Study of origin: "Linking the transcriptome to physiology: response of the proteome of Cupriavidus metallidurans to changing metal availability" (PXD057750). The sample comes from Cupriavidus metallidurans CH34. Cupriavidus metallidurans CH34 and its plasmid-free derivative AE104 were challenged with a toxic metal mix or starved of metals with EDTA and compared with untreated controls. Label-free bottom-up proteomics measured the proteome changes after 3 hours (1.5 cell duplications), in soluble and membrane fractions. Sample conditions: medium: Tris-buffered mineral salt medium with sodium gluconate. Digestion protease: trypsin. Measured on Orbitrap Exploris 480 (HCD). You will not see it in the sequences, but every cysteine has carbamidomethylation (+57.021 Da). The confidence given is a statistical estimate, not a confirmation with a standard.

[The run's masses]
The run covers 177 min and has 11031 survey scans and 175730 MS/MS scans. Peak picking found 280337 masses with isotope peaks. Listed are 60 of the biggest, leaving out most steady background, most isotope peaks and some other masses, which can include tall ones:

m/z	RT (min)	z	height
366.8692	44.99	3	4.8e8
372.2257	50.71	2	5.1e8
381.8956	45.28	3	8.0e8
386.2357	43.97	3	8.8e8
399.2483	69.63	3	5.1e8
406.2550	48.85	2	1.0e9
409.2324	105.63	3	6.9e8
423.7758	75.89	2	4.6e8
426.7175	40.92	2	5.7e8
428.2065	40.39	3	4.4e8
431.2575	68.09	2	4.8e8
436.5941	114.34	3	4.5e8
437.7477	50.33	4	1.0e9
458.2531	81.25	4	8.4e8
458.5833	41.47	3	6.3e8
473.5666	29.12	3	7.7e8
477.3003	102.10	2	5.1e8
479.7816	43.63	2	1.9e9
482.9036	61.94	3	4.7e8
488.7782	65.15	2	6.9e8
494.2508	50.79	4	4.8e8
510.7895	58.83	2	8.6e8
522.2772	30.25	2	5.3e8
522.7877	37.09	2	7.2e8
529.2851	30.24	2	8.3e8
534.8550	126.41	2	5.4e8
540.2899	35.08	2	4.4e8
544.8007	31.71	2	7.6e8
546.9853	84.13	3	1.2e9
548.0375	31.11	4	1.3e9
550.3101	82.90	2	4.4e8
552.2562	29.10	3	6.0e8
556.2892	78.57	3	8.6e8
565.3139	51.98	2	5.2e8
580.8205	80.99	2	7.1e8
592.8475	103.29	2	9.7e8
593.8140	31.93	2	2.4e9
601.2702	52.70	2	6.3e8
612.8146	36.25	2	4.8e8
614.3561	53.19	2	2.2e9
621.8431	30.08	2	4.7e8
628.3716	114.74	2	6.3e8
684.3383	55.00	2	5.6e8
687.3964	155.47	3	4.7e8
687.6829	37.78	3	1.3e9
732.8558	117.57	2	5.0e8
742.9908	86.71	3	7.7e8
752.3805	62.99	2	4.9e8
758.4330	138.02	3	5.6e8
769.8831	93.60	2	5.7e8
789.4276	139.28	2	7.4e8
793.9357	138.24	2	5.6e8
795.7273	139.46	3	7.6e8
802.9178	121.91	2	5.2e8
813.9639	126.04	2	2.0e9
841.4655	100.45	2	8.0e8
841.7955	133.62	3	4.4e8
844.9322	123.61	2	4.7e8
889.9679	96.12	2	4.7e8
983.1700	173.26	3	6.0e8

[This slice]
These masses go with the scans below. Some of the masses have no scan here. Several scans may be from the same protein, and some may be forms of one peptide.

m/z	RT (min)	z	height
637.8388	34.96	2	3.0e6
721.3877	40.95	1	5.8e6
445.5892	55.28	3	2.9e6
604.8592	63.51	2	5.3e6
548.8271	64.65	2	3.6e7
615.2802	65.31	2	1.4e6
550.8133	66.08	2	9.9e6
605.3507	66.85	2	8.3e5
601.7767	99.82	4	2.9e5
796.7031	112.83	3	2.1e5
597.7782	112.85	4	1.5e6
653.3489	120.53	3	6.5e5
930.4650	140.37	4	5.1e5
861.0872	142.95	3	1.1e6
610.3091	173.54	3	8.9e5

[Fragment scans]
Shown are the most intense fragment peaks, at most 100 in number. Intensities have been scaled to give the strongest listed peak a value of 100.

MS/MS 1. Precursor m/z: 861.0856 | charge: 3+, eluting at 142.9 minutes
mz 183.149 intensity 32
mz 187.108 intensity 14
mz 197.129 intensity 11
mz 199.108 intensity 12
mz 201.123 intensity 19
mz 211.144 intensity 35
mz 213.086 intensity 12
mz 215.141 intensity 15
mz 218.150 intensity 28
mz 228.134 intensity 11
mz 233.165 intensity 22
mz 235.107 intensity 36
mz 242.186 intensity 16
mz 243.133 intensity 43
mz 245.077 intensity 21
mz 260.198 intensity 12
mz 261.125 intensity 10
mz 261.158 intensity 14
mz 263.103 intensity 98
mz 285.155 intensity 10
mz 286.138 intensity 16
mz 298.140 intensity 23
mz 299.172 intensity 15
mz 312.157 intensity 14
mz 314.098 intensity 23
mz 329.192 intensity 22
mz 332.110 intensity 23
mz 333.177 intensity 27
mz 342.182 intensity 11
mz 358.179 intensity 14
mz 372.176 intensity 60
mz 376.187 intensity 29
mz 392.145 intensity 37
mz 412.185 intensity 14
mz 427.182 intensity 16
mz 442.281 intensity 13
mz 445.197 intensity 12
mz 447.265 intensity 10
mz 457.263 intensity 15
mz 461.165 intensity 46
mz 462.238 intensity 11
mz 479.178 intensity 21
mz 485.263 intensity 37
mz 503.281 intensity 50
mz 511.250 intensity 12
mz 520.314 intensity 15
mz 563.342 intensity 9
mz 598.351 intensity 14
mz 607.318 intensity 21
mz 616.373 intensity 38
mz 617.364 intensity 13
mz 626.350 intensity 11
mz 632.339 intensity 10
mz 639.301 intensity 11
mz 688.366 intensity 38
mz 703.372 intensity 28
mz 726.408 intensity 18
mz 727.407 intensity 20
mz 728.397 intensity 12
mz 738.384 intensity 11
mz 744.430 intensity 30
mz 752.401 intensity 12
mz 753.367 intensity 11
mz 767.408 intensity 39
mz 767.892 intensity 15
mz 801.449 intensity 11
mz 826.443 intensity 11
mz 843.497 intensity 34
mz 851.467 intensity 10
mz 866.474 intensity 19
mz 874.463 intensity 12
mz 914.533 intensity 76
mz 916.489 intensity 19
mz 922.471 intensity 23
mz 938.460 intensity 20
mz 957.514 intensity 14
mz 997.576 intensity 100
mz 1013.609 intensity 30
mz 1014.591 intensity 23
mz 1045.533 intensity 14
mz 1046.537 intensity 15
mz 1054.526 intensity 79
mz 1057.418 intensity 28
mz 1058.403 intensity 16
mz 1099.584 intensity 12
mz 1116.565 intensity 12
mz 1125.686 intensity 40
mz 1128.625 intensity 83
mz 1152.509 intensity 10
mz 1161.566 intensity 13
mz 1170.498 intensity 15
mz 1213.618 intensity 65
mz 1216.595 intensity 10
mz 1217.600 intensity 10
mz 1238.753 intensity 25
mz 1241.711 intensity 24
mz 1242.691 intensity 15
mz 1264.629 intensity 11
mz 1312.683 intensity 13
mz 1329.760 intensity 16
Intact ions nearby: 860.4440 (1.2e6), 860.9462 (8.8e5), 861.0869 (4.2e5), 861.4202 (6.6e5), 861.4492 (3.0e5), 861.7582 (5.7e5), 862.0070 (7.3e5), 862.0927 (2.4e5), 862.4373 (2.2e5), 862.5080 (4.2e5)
Peak assignments: 462.238 (y3 +WEK) | 632.339 (y5 +GI) | 703.372 (y6 +A) | 916.489 (y8 +NV) | 1045.533 (y9 +E) | 1116.565 (y10 +A) | 1213.618 (y11 +P) | 607.318 (y11^2) | 1312.683 (y12 +V) | 1057.418 (b10) | 1170.498 (b11 +L) | 1046.537 (y9 iso1)
Peptide call: TGYTGEDGFELVVPAENVAGIWEK (fairly high, 90%)

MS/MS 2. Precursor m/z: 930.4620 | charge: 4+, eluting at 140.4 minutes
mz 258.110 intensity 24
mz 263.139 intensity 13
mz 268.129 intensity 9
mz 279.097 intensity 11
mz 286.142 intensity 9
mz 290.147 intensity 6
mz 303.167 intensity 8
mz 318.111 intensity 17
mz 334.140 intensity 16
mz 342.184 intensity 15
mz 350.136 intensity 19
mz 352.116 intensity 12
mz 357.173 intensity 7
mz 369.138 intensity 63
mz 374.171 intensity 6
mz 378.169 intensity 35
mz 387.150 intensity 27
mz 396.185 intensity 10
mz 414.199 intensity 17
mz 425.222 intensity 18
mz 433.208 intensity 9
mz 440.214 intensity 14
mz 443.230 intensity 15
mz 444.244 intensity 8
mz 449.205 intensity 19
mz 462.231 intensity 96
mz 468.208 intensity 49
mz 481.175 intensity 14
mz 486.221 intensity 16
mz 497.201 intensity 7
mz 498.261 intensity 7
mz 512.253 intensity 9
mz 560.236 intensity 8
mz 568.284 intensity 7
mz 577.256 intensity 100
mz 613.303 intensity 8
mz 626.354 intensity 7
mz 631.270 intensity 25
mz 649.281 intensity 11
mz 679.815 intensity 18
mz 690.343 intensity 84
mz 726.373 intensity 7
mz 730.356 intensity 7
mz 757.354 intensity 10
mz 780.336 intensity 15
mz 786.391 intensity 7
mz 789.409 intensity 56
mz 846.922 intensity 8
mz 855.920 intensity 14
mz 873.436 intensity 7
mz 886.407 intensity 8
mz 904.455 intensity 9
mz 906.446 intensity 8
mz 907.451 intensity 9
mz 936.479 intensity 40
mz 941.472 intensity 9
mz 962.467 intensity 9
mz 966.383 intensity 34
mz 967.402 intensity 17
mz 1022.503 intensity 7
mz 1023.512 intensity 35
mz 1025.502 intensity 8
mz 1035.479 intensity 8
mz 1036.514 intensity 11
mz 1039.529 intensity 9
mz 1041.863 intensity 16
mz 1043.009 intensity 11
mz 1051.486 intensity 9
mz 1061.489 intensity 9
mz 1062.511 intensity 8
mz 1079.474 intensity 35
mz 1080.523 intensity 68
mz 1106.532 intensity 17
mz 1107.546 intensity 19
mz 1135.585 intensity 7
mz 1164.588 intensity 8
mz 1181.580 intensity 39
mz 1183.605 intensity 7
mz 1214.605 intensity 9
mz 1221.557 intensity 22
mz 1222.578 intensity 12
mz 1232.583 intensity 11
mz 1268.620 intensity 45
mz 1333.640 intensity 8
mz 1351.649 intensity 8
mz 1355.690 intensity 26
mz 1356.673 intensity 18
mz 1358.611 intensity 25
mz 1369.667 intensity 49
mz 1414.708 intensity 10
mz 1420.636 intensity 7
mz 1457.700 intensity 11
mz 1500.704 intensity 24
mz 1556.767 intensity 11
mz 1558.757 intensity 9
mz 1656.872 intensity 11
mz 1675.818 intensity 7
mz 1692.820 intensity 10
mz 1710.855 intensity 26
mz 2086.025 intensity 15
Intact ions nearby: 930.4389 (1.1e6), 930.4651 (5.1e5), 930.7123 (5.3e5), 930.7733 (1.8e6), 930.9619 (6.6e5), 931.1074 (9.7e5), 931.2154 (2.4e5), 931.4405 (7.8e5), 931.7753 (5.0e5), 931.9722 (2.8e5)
Peak assignments: 906.446 (y8) | 1035.479 (y9 +E) | 1221.557 (y11 +DA) | 1358.611 (y12 +H) | 679.815 (y12^2) | 1457.700 (y13 +V) | 1556.767 (y14 +V) | 1043.009 (y19^2) | 1355.690 (y25^2) | 1041.863 (y29^3) | 263.139 (b2 +VY) | 378.169 (b3 +D) | 449.205 (b4 +A) | 1106.532 (b10) | 1023.512 (b19-H2O^2) | 1333.640 (b25-H2O^2) | 907.451 (y8 iso1)
Peptide call: VYDAFPSTQPADTLKPFNAVVVHDAEMGELMVAR (fairly high, 90%)

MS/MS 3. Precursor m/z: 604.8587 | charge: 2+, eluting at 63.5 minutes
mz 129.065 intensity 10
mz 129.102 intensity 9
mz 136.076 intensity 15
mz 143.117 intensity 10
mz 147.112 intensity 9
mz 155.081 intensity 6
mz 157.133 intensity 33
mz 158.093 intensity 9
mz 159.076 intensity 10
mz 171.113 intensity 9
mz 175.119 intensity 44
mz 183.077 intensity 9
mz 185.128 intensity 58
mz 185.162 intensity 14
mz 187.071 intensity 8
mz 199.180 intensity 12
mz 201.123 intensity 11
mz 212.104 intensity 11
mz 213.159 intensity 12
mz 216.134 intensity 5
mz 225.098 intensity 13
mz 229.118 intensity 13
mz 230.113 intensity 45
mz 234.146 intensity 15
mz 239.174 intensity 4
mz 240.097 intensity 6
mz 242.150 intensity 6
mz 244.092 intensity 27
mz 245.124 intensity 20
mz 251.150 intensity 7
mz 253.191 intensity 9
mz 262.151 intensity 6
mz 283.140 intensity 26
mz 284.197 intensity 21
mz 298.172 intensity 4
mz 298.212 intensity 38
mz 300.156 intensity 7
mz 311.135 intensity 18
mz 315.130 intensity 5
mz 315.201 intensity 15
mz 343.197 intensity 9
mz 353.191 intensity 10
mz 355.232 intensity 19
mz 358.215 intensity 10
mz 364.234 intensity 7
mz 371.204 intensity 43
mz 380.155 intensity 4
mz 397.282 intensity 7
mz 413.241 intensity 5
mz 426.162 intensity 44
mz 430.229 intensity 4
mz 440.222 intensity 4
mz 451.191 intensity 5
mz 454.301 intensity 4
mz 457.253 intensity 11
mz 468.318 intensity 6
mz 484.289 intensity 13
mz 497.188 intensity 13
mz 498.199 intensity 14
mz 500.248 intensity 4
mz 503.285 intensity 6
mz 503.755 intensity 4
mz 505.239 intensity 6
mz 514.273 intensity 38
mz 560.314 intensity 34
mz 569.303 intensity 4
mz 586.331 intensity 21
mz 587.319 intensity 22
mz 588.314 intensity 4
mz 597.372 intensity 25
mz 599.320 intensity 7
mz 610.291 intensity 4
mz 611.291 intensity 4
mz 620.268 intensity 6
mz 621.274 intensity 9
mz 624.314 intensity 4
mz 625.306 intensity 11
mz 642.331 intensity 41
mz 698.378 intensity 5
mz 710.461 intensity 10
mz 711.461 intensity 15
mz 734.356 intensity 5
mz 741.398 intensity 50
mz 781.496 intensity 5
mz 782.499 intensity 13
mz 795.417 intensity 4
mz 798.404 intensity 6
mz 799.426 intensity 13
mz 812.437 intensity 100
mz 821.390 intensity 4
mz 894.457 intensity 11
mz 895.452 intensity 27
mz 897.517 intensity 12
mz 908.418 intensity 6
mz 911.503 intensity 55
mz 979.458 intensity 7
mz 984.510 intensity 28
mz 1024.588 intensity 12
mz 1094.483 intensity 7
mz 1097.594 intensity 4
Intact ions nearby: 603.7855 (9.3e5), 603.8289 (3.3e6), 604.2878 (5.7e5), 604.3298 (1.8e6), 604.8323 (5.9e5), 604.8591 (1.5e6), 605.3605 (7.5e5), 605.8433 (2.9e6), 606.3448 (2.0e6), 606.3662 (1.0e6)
Peak assignments: 175.119 (y1 +R) | 457.253 (y4 +PNA) | 514.273 (y5 +G) | 642.331 (y6 +Q) | 741.398 (y7 +V) | 371.204 (y7^2) | 812.437 (y8 +A) | 911.503 (y9 +V) | 1024.588 (y10 +I) | 185.128 (b2 +LA) | 298.212 (b3 +I) | 397.282 (b4 +V) | 468.318 (b5 +A) | 158.093 (y1-NH3) | 440.222 (y4-NH3) | 625.306 (y6-NH3) | 795.417 (y8-NH3) | 157.133 (a2) | 283.140 (int QGP) | 284.197 (int AIV) | 355.232 (int AIVA)
Peptide call: LAIVAVQGPNAR (high, 99%)

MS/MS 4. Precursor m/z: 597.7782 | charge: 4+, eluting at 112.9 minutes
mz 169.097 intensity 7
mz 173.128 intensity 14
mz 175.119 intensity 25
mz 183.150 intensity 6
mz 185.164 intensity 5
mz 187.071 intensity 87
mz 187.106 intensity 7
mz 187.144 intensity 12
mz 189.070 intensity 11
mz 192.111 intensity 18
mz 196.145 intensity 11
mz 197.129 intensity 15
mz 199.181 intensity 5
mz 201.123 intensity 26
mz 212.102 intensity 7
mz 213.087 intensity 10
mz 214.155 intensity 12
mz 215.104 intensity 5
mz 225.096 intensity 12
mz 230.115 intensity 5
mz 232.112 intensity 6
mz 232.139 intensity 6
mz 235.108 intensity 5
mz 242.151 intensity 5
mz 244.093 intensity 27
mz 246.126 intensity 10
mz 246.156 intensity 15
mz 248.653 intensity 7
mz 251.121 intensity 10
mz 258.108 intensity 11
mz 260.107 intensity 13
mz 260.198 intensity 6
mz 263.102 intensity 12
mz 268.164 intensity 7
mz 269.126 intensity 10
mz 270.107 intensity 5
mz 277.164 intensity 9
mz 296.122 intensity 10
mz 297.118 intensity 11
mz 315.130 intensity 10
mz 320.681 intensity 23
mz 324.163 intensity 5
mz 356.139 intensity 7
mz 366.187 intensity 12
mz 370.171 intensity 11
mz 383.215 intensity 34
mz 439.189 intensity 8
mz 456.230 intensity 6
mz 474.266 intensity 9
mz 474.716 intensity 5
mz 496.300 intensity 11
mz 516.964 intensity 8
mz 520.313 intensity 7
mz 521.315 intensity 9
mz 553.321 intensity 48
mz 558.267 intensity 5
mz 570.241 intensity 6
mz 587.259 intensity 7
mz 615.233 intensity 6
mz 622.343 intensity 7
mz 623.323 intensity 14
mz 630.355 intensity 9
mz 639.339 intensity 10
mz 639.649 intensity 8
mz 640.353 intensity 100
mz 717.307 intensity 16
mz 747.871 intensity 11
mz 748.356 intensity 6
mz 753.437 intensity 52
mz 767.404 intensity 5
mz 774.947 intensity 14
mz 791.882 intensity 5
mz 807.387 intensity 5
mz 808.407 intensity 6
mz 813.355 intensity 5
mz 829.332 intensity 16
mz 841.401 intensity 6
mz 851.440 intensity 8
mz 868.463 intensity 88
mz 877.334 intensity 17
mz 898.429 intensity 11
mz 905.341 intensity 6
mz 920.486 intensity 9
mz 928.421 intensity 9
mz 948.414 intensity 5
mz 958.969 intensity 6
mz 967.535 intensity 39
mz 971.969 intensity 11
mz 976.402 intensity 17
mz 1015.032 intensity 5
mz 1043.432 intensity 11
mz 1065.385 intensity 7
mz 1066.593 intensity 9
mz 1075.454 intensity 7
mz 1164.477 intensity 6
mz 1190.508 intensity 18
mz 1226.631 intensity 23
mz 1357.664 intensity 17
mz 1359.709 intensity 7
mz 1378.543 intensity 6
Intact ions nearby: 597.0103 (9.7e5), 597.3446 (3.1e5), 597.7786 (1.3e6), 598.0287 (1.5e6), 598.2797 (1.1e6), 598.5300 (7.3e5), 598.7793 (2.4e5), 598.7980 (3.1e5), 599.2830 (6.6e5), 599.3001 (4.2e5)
Peak assignments: 175.119 (y1 +R) | 246.156 (y2 +A) | 383.215 (y3 +H) | 192.111 (y3^2) | 496.300 (y4 +I) | 248.653 (y4^2) | 553.321 (y5 +G) | 277.164 (y5^2) | 640.353 (y6 +S) | 320.681 (y6^2) | 753.437 (y7 +L) | 868.463 (y8 +D) | 967.535 (y9 +V) | 1066.593 (y10 +V) | 1226.631 (y11 +C) | 1357.664 (y12 +M) | 747.871 (y13^2 +H) | 898.429 (y16^2 +DVS) | 971.969 (y17^2 +F) | 187.071 (b2 +AD) | 258.108 (b3 +A) | 315.130 (b4 +G) | 366.187 (y3-NH3) | 622.343 (y6-H2O) | 623.323 (y6-NH3) | 851.440 (y8-NH3) | 297.118 (b4-H2O) | 230.115 (a3) | 169.097 (int VS-H2O) | 173.128 (int LS-CO) | 187.106 (int VS) | 189.070 (int GM) | 201.123 (int LS) | 215.104 (int DV) | 225.096 (int SH) | 232.112 (int CV-CO) | 235.108 (int FD-CO) | 244.093 (int DAG) | 260.107 (int CV) | 263.102 (int FD) | 356.139 (int SHM)
Peptide call: ADAGMFDVSHMCVVDLSGIHAR (high, 99%)

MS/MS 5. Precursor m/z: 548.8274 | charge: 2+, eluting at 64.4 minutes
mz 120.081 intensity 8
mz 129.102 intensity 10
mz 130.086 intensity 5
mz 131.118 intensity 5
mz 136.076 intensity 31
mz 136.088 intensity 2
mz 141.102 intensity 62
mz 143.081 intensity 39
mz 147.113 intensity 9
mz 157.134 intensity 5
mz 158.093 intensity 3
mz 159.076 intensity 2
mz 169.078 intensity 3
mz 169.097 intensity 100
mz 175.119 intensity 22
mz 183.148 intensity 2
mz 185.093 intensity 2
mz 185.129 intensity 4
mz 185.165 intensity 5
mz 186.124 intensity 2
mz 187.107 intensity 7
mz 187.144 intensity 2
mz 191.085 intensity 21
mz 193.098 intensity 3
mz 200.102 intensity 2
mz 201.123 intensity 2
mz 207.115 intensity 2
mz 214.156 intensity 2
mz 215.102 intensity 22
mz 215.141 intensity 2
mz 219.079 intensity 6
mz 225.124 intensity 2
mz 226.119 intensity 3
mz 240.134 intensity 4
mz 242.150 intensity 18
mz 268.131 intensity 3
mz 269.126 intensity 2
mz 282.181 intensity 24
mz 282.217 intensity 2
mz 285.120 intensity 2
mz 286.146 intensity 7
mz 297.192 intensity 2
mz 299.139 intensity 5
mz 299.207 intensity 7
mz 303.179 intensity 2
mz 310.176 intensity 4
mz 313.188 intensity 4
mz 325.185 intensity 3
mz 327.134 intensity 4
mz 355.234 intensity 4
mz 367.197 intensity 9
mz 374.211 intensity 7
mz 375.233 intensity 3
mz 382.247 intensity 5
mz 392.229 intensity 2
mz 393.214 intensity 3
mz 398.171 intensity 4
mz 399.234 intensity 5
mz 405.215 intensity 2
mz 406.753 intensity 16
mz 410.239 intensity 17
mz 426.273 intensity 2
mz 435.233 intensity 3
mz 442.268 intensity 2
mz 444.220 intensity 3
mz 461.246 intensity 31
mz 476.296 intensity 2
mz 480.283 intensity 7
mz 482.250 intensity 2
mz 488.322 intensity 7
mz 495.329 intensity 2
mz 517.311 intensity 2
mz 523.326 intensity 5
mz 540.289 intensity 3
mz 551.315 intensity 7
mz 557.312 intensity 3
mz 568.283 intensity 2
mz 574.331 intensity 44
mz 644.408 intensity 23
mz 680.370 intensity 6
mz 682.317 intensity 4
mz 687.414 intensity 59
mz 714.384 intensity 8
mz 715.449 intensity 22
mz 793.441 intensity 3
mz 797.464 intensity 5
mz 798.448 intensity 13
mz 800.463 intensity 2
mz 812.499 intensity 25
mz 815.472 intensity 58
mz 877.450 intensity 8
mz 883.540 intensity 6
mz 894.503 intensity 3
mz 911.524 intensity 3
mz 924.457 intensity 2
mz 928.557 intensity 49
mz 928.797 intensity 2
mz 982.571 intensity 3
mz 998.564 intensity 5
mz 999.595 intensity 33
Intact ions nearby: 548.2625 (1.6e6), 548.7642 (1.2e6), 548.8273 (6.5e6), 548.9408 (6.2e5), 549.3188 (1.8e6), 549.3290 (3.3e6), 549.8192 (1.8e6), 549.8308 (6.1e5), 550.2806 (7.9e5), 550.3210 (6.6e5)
Peak assignments: 175.119 (y1 +R) | 303.179 (y2 +Q) | 374.211 (y3 +A) | 461.246 (y4 +S) | 574.331 (y5 +I) | 687.414 (y6 +L) | 815.472 (y7 +Q) | 928.557 (y8 +L) | 999.595 (y9 +A) | 169.097 (b2 +PA) | 282.181 (b3 +L) | 410.239 (b4 +Q) | 523.326 (b5 +L) | 158.093 (y1-NH3) | 444.220 (y4-NH3) | 797.464 (y7-H2O) | 798.448 (y7-NH3) | 399.234 (y7-H2O^2) | 911.524 (y8-NH3) | 982.571 (y9-NH3) | 392.229 (b4-H2O) | 393.214 (b4-NH3) | 141.102 (a2) | 382.247 (a4) | 495.329 (a5) | 157.134 (int AL-CO) | 159.076 (int SA) | 185.129 (int AL) | 200.102 (int AQ) | 201.123 (int IS) | 214.156 (int LQ-CO) | 242.150 (int LQ) | 313.188 (int ALQ) | 355.234 (int LQL) | 426.273 (int ALQL) | 442.268 (int QLIS)
Peptide call: PALQLISAQR (high, 99%)
Apparently also in the isolation window: SMYYALGYK, 2+, precursor 548.26. Ions: 147.113 (y1) | 219.079 (b2) | 310.176 (y2) | 367.197 (y3) | 480.283 (y4) | 551.315 (y5) | 714.384 (y6) | 877.450 (y7)

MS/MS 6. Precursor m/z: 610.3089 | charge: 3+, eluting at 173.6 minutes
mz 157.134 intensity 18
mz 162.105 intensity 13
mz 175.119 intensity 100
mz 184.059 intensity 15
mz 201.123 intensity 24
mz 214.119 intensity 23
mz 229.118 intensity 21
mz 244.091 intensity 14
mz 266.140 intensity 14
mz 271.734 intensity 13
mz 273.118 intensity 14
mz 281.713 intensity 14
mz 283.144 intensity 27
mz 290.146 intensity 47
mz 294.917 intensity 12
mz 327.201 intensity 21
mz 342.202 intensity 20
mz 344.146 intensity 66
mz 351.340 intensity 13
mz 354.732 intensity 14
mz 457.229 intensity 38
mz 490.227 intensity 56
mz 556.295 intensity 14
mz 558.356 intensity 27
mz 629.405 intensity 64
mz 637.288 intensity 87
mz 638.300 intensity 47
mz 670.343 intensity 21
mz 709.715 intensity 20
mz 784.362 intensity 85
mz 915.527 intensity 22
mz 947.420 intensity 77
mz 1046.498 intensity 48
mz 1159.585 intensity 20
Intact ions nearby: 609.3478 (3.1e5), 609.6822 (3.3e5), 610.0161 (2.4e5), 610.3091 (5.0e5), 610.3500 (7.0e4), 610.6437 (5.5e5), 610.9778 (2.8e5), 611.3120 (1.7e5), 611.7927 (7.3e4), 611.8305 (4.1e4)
Peak assignments: 175.119 (y1 +R) | 290.146 (y2 +D) | 490.227 (y4 +AE) | 637.288 (y5 +F) | 784.362 (y6 +F) | 947.420 (y7 +Y) | 1046.498 (y8 +V) | 1159.585 (y9 +I) | 214.119 (b3 +GGV) | 327.201 (b4 +I) | 670.343 (b7 +DDL) | 273.118 (y2-NH3) | 201.123 (int ID-CO) | 229.118 (int ID) | 342.202 (int DLI) | 344.146 (int IDD) | 457.229 (int IDDL)
Peptide call: GGVIDDLIVYFFAEDR (high, 99%)

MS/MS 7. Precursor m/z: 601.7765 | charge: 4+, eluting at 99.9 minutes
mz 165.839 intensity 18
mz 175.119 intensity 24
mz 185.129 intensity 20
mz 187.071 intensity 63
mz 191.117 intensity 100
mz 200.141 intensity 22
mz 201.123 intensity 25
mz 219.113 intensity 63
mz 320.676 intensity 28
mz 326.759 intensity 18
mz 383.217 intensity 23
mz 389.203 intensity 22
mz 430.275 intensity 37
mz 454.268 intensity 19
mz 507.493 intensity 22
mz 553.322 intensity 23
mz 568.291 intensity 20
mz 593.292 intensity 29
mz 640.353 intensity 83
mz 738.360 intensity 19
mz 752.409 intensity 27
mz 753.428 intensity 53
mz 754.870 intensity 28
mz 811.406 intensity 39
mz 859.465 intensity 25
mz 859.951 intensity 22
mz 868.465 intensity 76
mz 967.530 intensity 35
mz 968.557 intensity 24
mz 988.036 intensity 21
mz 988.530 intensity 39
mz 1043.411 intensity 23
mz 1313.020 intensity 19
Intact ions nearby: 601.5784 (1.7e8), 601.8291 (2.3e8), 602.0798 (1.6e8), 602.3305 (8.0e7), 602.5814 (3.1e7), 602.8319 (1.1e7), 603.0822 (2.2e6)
Peak assignments: 175.119 (y1 +R) | 383.217 (y3 +HA) | 553.322 (y5 +GI) | 640.353 (y6 +S) | 320.676 (y6^2) | 753.428 (y7 +L) | 868.465 (y8 +D) | 967.530 (y9 +V) | 187.071 (b2 +AD)
Peptide call: ADAGMFDVSHM[+15.9949]CVVDLSGIHAR (low, 45%); else ADAGM[+15.9949]FDVSHMCVVDLSGIHAR (low, 40%)
The fragments leave the site open.

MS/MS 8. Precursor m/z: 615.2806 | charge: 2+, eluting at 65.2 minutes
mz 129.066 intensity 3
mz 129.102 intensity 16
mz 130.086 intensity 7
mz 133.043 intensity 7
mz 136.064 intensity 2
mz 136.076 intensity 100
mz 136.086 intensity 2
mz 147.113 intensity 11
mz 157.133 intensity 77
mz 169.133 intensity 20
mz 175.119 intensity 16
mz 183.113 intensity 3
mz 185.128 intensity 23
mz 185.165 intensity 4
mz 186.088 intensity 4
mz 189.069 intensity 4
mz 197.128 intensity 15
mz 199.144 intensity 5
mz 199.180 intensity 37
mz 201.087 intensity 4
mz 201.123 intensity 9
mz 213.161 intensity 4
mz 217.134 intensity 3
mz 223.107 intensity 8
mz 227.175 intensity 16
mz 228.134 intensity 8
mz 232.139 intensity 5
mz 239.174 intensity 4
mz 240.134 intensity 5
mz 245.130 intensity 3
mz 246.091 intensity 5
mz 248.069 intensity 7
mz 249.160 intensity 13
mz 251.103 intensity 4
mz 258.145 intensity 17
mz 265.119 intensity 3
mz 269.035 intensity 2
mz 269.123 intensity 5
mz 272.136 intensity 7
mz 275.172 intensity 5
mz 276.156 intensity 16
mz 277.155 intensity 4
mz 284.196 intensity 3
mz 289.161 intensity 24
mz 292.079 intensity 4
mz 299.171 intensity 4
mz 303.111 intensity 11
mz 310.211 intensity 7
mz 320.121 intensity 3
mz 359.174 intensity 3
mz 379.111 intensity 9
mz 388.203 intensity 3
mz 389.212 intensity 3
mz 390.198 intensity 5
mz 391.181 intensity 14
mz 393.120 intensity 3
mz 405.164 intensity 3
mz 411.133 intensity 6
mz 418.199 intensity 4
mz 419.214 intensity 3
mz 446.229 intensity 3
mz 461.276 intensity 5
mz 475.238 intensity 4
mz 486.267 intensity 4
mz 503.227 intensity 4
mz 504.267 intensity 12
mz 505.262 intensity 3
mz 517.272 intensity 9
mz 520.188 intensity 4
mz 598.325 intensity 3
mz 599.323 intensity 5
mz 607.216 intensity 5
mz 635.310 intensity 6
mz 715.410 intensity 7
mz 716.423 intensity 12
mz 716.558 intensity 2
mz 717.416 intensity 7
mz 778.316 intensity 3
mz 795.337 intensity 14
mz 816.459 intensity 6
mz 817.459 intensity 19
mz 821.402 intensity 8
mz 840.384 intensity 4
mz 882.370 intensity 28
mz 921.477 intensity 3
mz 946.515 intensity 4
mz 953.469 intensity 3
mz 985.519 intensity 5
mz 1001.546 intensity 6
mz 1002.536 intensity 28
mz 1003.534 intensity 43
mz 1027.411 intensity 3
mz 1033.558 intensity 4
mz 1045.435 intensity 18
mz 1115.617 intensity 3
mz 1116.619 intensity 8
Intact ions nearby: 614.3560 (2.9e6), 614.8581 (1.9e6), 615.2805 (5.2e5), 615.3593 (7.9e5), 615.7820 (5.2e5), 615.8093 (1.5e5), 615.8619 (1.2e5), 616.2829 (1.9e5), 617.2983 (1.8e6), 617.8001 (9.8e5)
Peak assignments: 147.113 (y1 +K) | 276.156 (y2 +E) | 391.181 (y3 +D) | 504.267 (y4 +L) | 635.310 (y5 +M) | 795.337 (y6 +C) | 882.370 (y7 +S) | 1045.435 (y8 +Y) | 185.128 (b2 +AL) | 129.102 (y1-H2O) | 130.086 (y1-NH3) | 258.145 (y2-H2O) | 778.316 (y6-NH3) | 157.133 (a2) | 379.111 (int SCM) | 405.164 (int CML) | 411.133 (int YSC) | 520.188 (int CMLD) | 133.043 (immonium C(cam)) | 136.076 (immonium Y)
Peptide call: ALYSCMLDEK (high, 99%)
Apparently also in the isolation window: ILGQTVVVENR, 2+, precursor 614.36. Ions: 175.119 (y1) | 227.175 (b2) | 284.196 (b3) | 289.161 (y2) | 517.272 (y4) | 715.410 (y6) | 816.459 (y7)

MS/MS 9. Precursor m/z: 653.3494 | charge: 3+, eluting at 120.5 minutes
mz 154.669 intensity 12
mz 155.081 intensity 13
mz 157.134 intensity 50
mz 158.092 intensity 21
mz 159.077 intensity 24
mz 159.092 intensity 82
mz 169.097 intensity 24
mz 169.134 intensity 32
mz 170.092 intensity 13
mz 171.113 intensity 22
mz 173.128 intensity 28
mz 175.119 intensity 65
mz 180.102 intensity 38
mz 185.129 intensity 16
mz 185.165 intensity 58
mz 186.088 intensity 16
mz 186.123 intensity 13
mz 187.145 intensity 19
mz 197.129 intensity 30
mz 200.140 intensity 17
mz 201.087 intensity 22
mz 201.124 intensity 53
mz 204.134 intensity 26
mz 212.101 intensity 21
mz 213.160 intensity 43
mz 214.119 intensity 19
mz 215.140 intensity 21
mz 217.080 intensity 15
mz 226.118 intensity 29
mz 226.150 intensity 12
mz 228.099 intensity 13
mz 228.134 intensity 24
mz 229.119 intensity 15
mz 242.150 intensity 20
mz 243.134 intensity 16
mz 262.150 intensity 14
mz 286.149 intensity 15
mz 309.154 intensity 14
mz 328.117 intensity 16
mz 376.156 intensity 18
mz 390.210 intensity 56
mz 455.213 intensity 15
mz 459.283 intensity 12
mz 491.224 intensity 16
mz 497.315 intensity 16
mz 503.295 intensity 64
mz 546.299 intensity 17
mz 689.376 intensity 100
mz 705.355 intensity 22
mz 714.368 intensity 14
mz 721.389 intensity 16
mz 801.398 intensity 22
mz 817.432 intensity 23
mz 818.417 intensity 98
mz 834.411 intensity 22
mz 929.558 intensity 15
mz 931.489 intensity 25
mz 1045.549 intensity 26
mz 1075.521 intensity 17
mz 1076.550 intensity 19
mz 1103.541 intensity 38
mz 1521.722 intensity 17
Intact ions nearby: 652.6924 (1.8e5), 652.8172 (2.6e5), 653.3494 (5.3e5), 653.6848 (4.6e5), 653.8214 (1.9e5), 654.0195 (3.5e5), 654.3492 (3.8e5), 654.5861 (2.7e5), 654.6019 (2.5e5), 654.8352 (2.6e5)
Peak assignments: 175.119 (y1 +R) | 262.150 (y2 +S) | 390.210 (y3 +Q) | 503.295 (y4 +I) | 689.376 (y5 +W) | 818.417 (y6 +E) | 931.489 (y7 +I) | 1103.541 (y9 +GD) | 213.160 (b2 +LV) | 497.315 (b5 +VNA) | 158.092 (y1-NH3) | 801.398 (y6-NH3) | 185.165 (a2) | 159.077 (int AS) | 171.113 (int AV) | 186.088 (int NA) | 186.123 (int VN-CO) | 201.124 (int DI-CO) | 214.119 (int VN) | 215.140 (int IE-CO) | 228.134 (int AVG) | 229.119 (int DI) | 242.150 (int IQ) | 243.134 (int IE) | 159.092 (immonium W)
Peptide call: LVVNASTAVGDIEWIQSR (high, 99%)

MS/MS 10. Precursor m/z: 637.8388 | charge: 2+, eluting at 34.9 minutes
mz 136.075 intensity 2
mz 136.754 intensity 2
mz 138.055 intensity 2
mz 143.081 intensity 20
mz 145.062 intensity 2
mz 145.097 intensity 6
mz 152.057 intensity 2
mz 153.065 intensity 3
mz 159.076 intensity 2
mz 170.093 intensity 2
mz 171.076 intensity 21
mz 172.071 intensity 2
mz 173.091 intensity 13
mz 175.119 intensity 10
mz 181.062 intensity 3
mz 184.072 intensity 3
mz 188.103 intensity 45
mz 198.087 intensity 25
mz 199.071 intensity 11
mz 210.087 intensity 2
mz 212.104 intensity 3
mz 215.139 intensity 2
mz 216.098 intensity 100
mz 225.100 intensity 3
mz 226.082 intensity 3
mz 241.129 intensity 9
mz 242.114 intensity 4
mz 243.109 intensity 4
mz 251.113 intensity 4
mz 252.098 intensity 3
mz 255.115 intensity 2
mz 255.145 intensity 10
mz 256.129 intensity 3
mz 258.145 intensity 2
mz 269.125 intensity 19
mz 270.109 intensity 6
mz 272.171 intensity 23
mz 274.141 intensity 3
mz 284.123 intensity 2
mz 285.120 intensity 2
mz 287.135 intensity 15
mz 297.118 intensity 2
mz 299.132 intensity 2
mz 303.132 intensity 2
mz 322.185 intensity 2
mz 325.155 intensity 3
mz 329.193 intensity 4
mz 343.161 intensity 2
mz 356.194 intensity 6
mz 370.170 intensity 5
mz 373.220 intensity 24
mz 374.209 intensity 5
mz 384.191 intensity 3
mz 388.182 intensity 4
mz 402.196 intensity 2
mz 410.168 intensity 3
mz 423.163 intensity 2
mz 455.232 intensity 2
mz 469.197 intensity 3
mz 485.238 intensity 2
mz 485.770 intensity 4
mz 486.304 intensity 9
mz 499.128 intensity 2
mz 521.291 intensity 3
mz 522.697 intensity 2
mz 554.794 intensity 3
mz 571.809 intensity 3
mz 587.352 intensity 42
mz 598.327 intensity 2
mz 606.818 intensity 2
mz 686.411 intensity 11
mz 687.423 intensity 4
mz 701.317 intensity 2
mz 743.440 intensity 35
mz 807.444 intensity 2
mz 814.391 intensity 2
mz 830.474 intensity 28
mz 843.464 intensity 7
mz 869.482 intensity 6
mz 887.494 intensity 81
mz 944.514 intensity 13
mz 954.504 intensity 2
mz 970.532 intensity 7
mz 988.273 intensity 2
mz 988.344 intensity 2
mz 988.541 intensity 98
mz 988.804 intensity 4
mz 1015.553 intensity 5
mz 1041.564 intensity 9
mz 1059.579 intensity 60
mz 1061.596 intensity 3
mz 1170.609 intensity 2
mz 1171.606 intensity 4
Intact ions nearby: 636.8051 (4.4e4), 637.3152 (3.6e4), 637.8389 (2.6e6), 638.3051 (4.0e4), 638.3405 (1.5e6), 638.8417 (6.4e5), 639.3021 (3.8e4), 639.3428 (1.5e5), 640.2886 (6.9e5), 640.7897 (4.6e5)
Peak assignments: 175.119 (y1 +R) | 272.171 (y2 +P) | 373.220 (y3 +T) | 486.304 (y4 +I) | 587.352 (y5 +T) | 743.440 (y7 +GV) | 830.474 (y8 +S) | 887.494 (y9 +G) | 988.541 (y10 +T) | 1059.579 (y11 +A) | 216.098 (b2 +NT) | 287.135 (b3 +A) | 388.182 (b4 +T) | 255.145 (y2-NH3) | 356.194 (y3-NH3) | 869.482 (y9-H2O) | 970.532 (y10-H2O) | 485.770 (y10-H2O^2) | 1041.564 (y11-H2O) | 521.291 (y11-H2O^2) | 571.809 (y12-H2O^2) | 198.087 (b2-H2O) | 199.071 (b2-NH3) | 269.125 (b3-H2O) | 270.109 (b3-NH3) | 370.170 (b4-H2O) | 188.103 (a2) | 145.062 (int GS) | 145.097 (int TA-CO) | 159.076 (int TG) | 173.091 (int TA) | 215.139 (int TI) | 256.129 (int TAT-H2O) | 258.145 (int GVT) | 274.141 (int TAT) | 303.132 (int TGSG)
Peptide call: NTATGSGVTITPR (high, 99%)

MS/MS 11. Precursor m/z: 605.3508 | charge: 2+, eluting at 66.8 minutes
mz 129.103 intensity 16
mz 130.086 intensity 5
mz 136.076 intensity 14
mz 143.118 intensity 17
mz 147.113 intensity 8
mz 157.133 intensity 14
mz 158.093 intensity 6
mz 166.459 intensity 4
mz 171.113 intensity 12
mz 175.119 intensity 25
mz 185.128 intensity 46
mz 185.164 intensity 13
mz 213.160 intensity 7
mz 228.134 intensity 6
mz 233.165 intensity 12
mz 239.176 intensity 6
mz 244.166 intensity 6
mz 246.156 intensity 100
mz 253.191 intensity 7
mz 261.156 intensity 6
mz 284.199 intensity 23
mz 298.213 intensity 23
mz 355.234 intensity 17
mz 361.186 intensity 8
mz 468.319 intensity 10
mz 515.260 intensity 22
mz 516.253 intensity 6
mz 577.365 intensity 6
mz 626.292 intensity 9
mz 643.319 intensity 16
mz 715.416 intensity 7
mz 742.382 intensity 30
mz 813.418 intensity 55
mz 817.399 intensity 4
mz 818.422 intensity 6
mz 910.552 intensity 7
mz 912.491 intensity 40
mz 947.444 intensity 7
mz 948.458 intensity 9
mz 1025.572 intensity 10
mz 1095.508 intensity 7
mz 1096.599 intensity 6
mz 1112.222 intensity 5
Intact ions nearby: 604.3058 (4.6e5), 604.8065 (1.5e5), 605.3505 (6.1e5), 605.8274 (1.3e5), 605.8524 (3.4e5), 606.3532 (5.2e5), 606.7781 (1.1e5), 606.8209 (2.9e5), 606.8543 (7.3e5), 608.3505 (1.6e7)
Compared with scan 3, the neutral mass is about 0.98 Da heavier. The peaks in common include scan 3's b2, b3, b5 and y1. Shifted by that mass: that scan's y5 to 515.260, y6 to 643.319, y7 to 742.382, y8 to 813.418, y9 to 912.491.
Peak assignments: 175.119 (y1 +R) | 246.156 (y2 +A) | 361.186 (y3 +N[+0.9840]) | 515.260 (y5 +GP) | 643.319 (y6 +Q) | 742.382 (y7 +V) | 813.418 (y8 +A) | 912.491 (y9 +V) | 1025.572 (y10 +I) | 1096.599 (y11 +A) | 185.128 (b2 +LA) | 298.213 (b3 +I) | 468.319 (b5 +VA) | 158.093 (y1-NH3) | 626.292 (y6-NH3) | 157.133 (a2) | 143.118 (int VA-CO) | 171.113 (int VA) | 185.164 (int IV-CO) | 213.160 (int IV) | 228.134 (int VQ) | 284.199 (int AIV) | 355.234 (int AIVA)
Peptide call: LAIVAVQGPN[+0.9840]AR (high, 99%)

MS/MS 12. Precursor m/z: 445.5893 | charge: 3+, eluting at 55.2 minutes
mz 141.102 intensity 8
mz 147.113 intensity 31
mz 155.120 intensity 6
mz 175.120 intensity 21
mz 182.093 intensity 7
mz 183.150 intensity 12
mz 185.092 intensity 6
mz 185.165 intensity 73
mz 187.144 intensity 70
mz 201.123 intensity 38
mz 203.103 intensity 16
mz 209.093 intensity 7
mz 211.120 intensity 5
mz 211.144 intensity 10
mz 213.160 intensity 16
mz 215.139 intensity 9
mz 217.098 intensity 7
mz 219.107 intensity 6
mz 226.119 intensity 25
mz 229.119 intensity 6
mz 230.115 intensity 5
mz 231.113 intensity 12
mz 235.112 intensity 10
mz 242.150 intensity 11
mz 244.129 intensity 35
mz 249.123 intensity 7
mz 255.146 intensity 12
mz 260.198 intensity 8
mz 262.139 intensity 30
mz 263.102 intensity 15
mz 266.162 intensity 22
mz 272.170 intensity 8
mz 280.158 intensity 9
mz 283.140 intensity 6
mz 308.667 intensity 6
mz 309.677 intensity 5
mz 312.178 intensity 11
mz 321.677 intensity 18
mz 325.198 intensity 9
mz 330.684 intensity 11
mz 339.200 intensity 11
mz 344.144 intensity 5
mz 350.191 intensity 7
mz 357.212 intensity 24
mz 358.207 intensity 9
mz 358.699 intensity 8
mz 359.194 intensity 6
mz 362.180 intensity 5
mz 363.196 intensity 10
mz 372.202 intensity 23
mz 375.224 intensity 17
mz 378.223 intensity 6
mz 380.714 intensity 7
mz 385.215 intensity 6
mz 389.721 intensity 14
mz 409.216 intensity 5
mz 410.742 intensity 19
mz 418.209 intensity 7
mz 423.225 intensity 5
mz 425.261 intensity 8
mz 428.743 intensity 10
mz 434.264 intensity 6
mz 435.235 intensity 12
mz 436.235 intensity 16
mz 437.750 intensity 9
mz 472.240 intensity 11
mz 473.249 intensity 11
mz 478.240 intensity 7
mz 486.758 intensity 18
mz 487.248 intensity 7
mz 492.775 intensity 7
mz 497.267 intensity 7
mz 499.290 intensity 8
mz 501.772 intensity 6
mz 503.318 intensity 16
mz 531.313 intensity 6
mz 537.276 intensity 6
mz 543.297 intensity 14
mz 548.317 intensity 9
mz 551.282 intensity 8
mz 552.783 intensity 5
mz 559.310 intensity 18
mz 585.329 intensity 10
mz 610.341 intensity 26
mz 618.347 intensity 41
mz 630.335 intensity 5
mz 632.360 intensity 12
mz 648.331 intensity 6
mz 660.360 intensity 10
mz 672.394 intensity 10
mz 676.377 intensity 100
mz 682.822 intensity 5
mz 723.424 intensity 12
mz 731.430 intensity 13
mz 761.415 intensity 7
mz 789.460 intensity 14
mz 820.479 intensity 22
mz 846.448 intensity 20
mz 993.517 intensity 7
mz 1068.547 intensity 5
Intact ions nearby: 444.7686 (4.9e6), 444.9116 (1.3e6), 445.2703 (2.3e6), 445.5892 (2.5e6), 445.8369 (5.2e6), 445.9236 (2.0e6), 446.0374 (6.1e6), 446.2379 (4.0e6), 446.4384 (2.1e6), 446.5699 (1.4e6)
Peak assignments: 175.120 (y1 +R) | 312.178 (y2 +H) | 425.261 (y3 +I) | 610.341 (y5 +NA) | 723.424 (y6 +L) | 820.479 (y7 +P) | 410.742 (y7^2) | 215.139 (b2 +TL) | 497.267 (b5-H2O) | 187.144 (a2)
Peptide call: TLQATPLNAIHR (fairly high, 90%)
Apparently also in the isolation window: VLGAIYPR, 2+, precursor 444.77. Ions: 213.160 (b2) | 272.170 (y2) | 435.235 (y3) | 548.317 (y4) | 676.377 (y6) | 789.460 (y7)

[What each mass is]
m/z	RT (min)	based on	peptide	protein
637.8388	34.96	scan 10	NTATGSGVTITPR	gcvT
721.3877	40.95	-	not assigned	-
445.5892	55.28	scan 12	TLQATPLNAIHR	gcvT
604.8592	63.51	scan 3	LAIVAVQGPNAR	gcvT
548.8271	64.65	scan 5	PALQLISAQR	RNA-binding protein, containing KH domain (Q1LLA7)
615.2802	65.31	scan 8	ALYSCMLDEK	gcvT
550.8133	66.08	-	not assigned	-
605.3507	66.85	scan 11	LAIVAVQGPN[+0.9840]AR	gcvT
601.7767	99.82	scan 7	ADAGMFDVSHM[+15.9949]CVVDLSGIHAR (site uncertain)	gcvT
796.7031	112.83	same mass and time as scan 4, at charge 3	ADAGMFDVSHMCVVDLSGIHAR	gcvT
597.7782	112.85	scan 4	ADAGMFDVSHMCVVDLSGIHAR	gcvT
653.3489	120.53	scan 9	LVVNASTAVGDIEWIQSR	gcvT
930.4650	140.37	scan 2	VYDAFPSTQPADTLKPFNAVVVHDAEMGELMVAR	gcvT
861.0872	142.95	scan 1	TGYTGEDGFELVVPAENVAGIWEK	gcvT
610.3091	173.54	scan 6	GGVIDDLIVYFFAEDR	gcvT

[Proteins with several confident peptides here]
- Scans 1, 2, 3, 4, 6, 7, 8, 9, 10, 11 and 12: 9 peptides of Aminomethyltransferase (gcvT, Q1LHM4). These scans cover residues 2-13, 43-64, 84-109, 112-142, 154-165 and 168-225 of its 375 residues.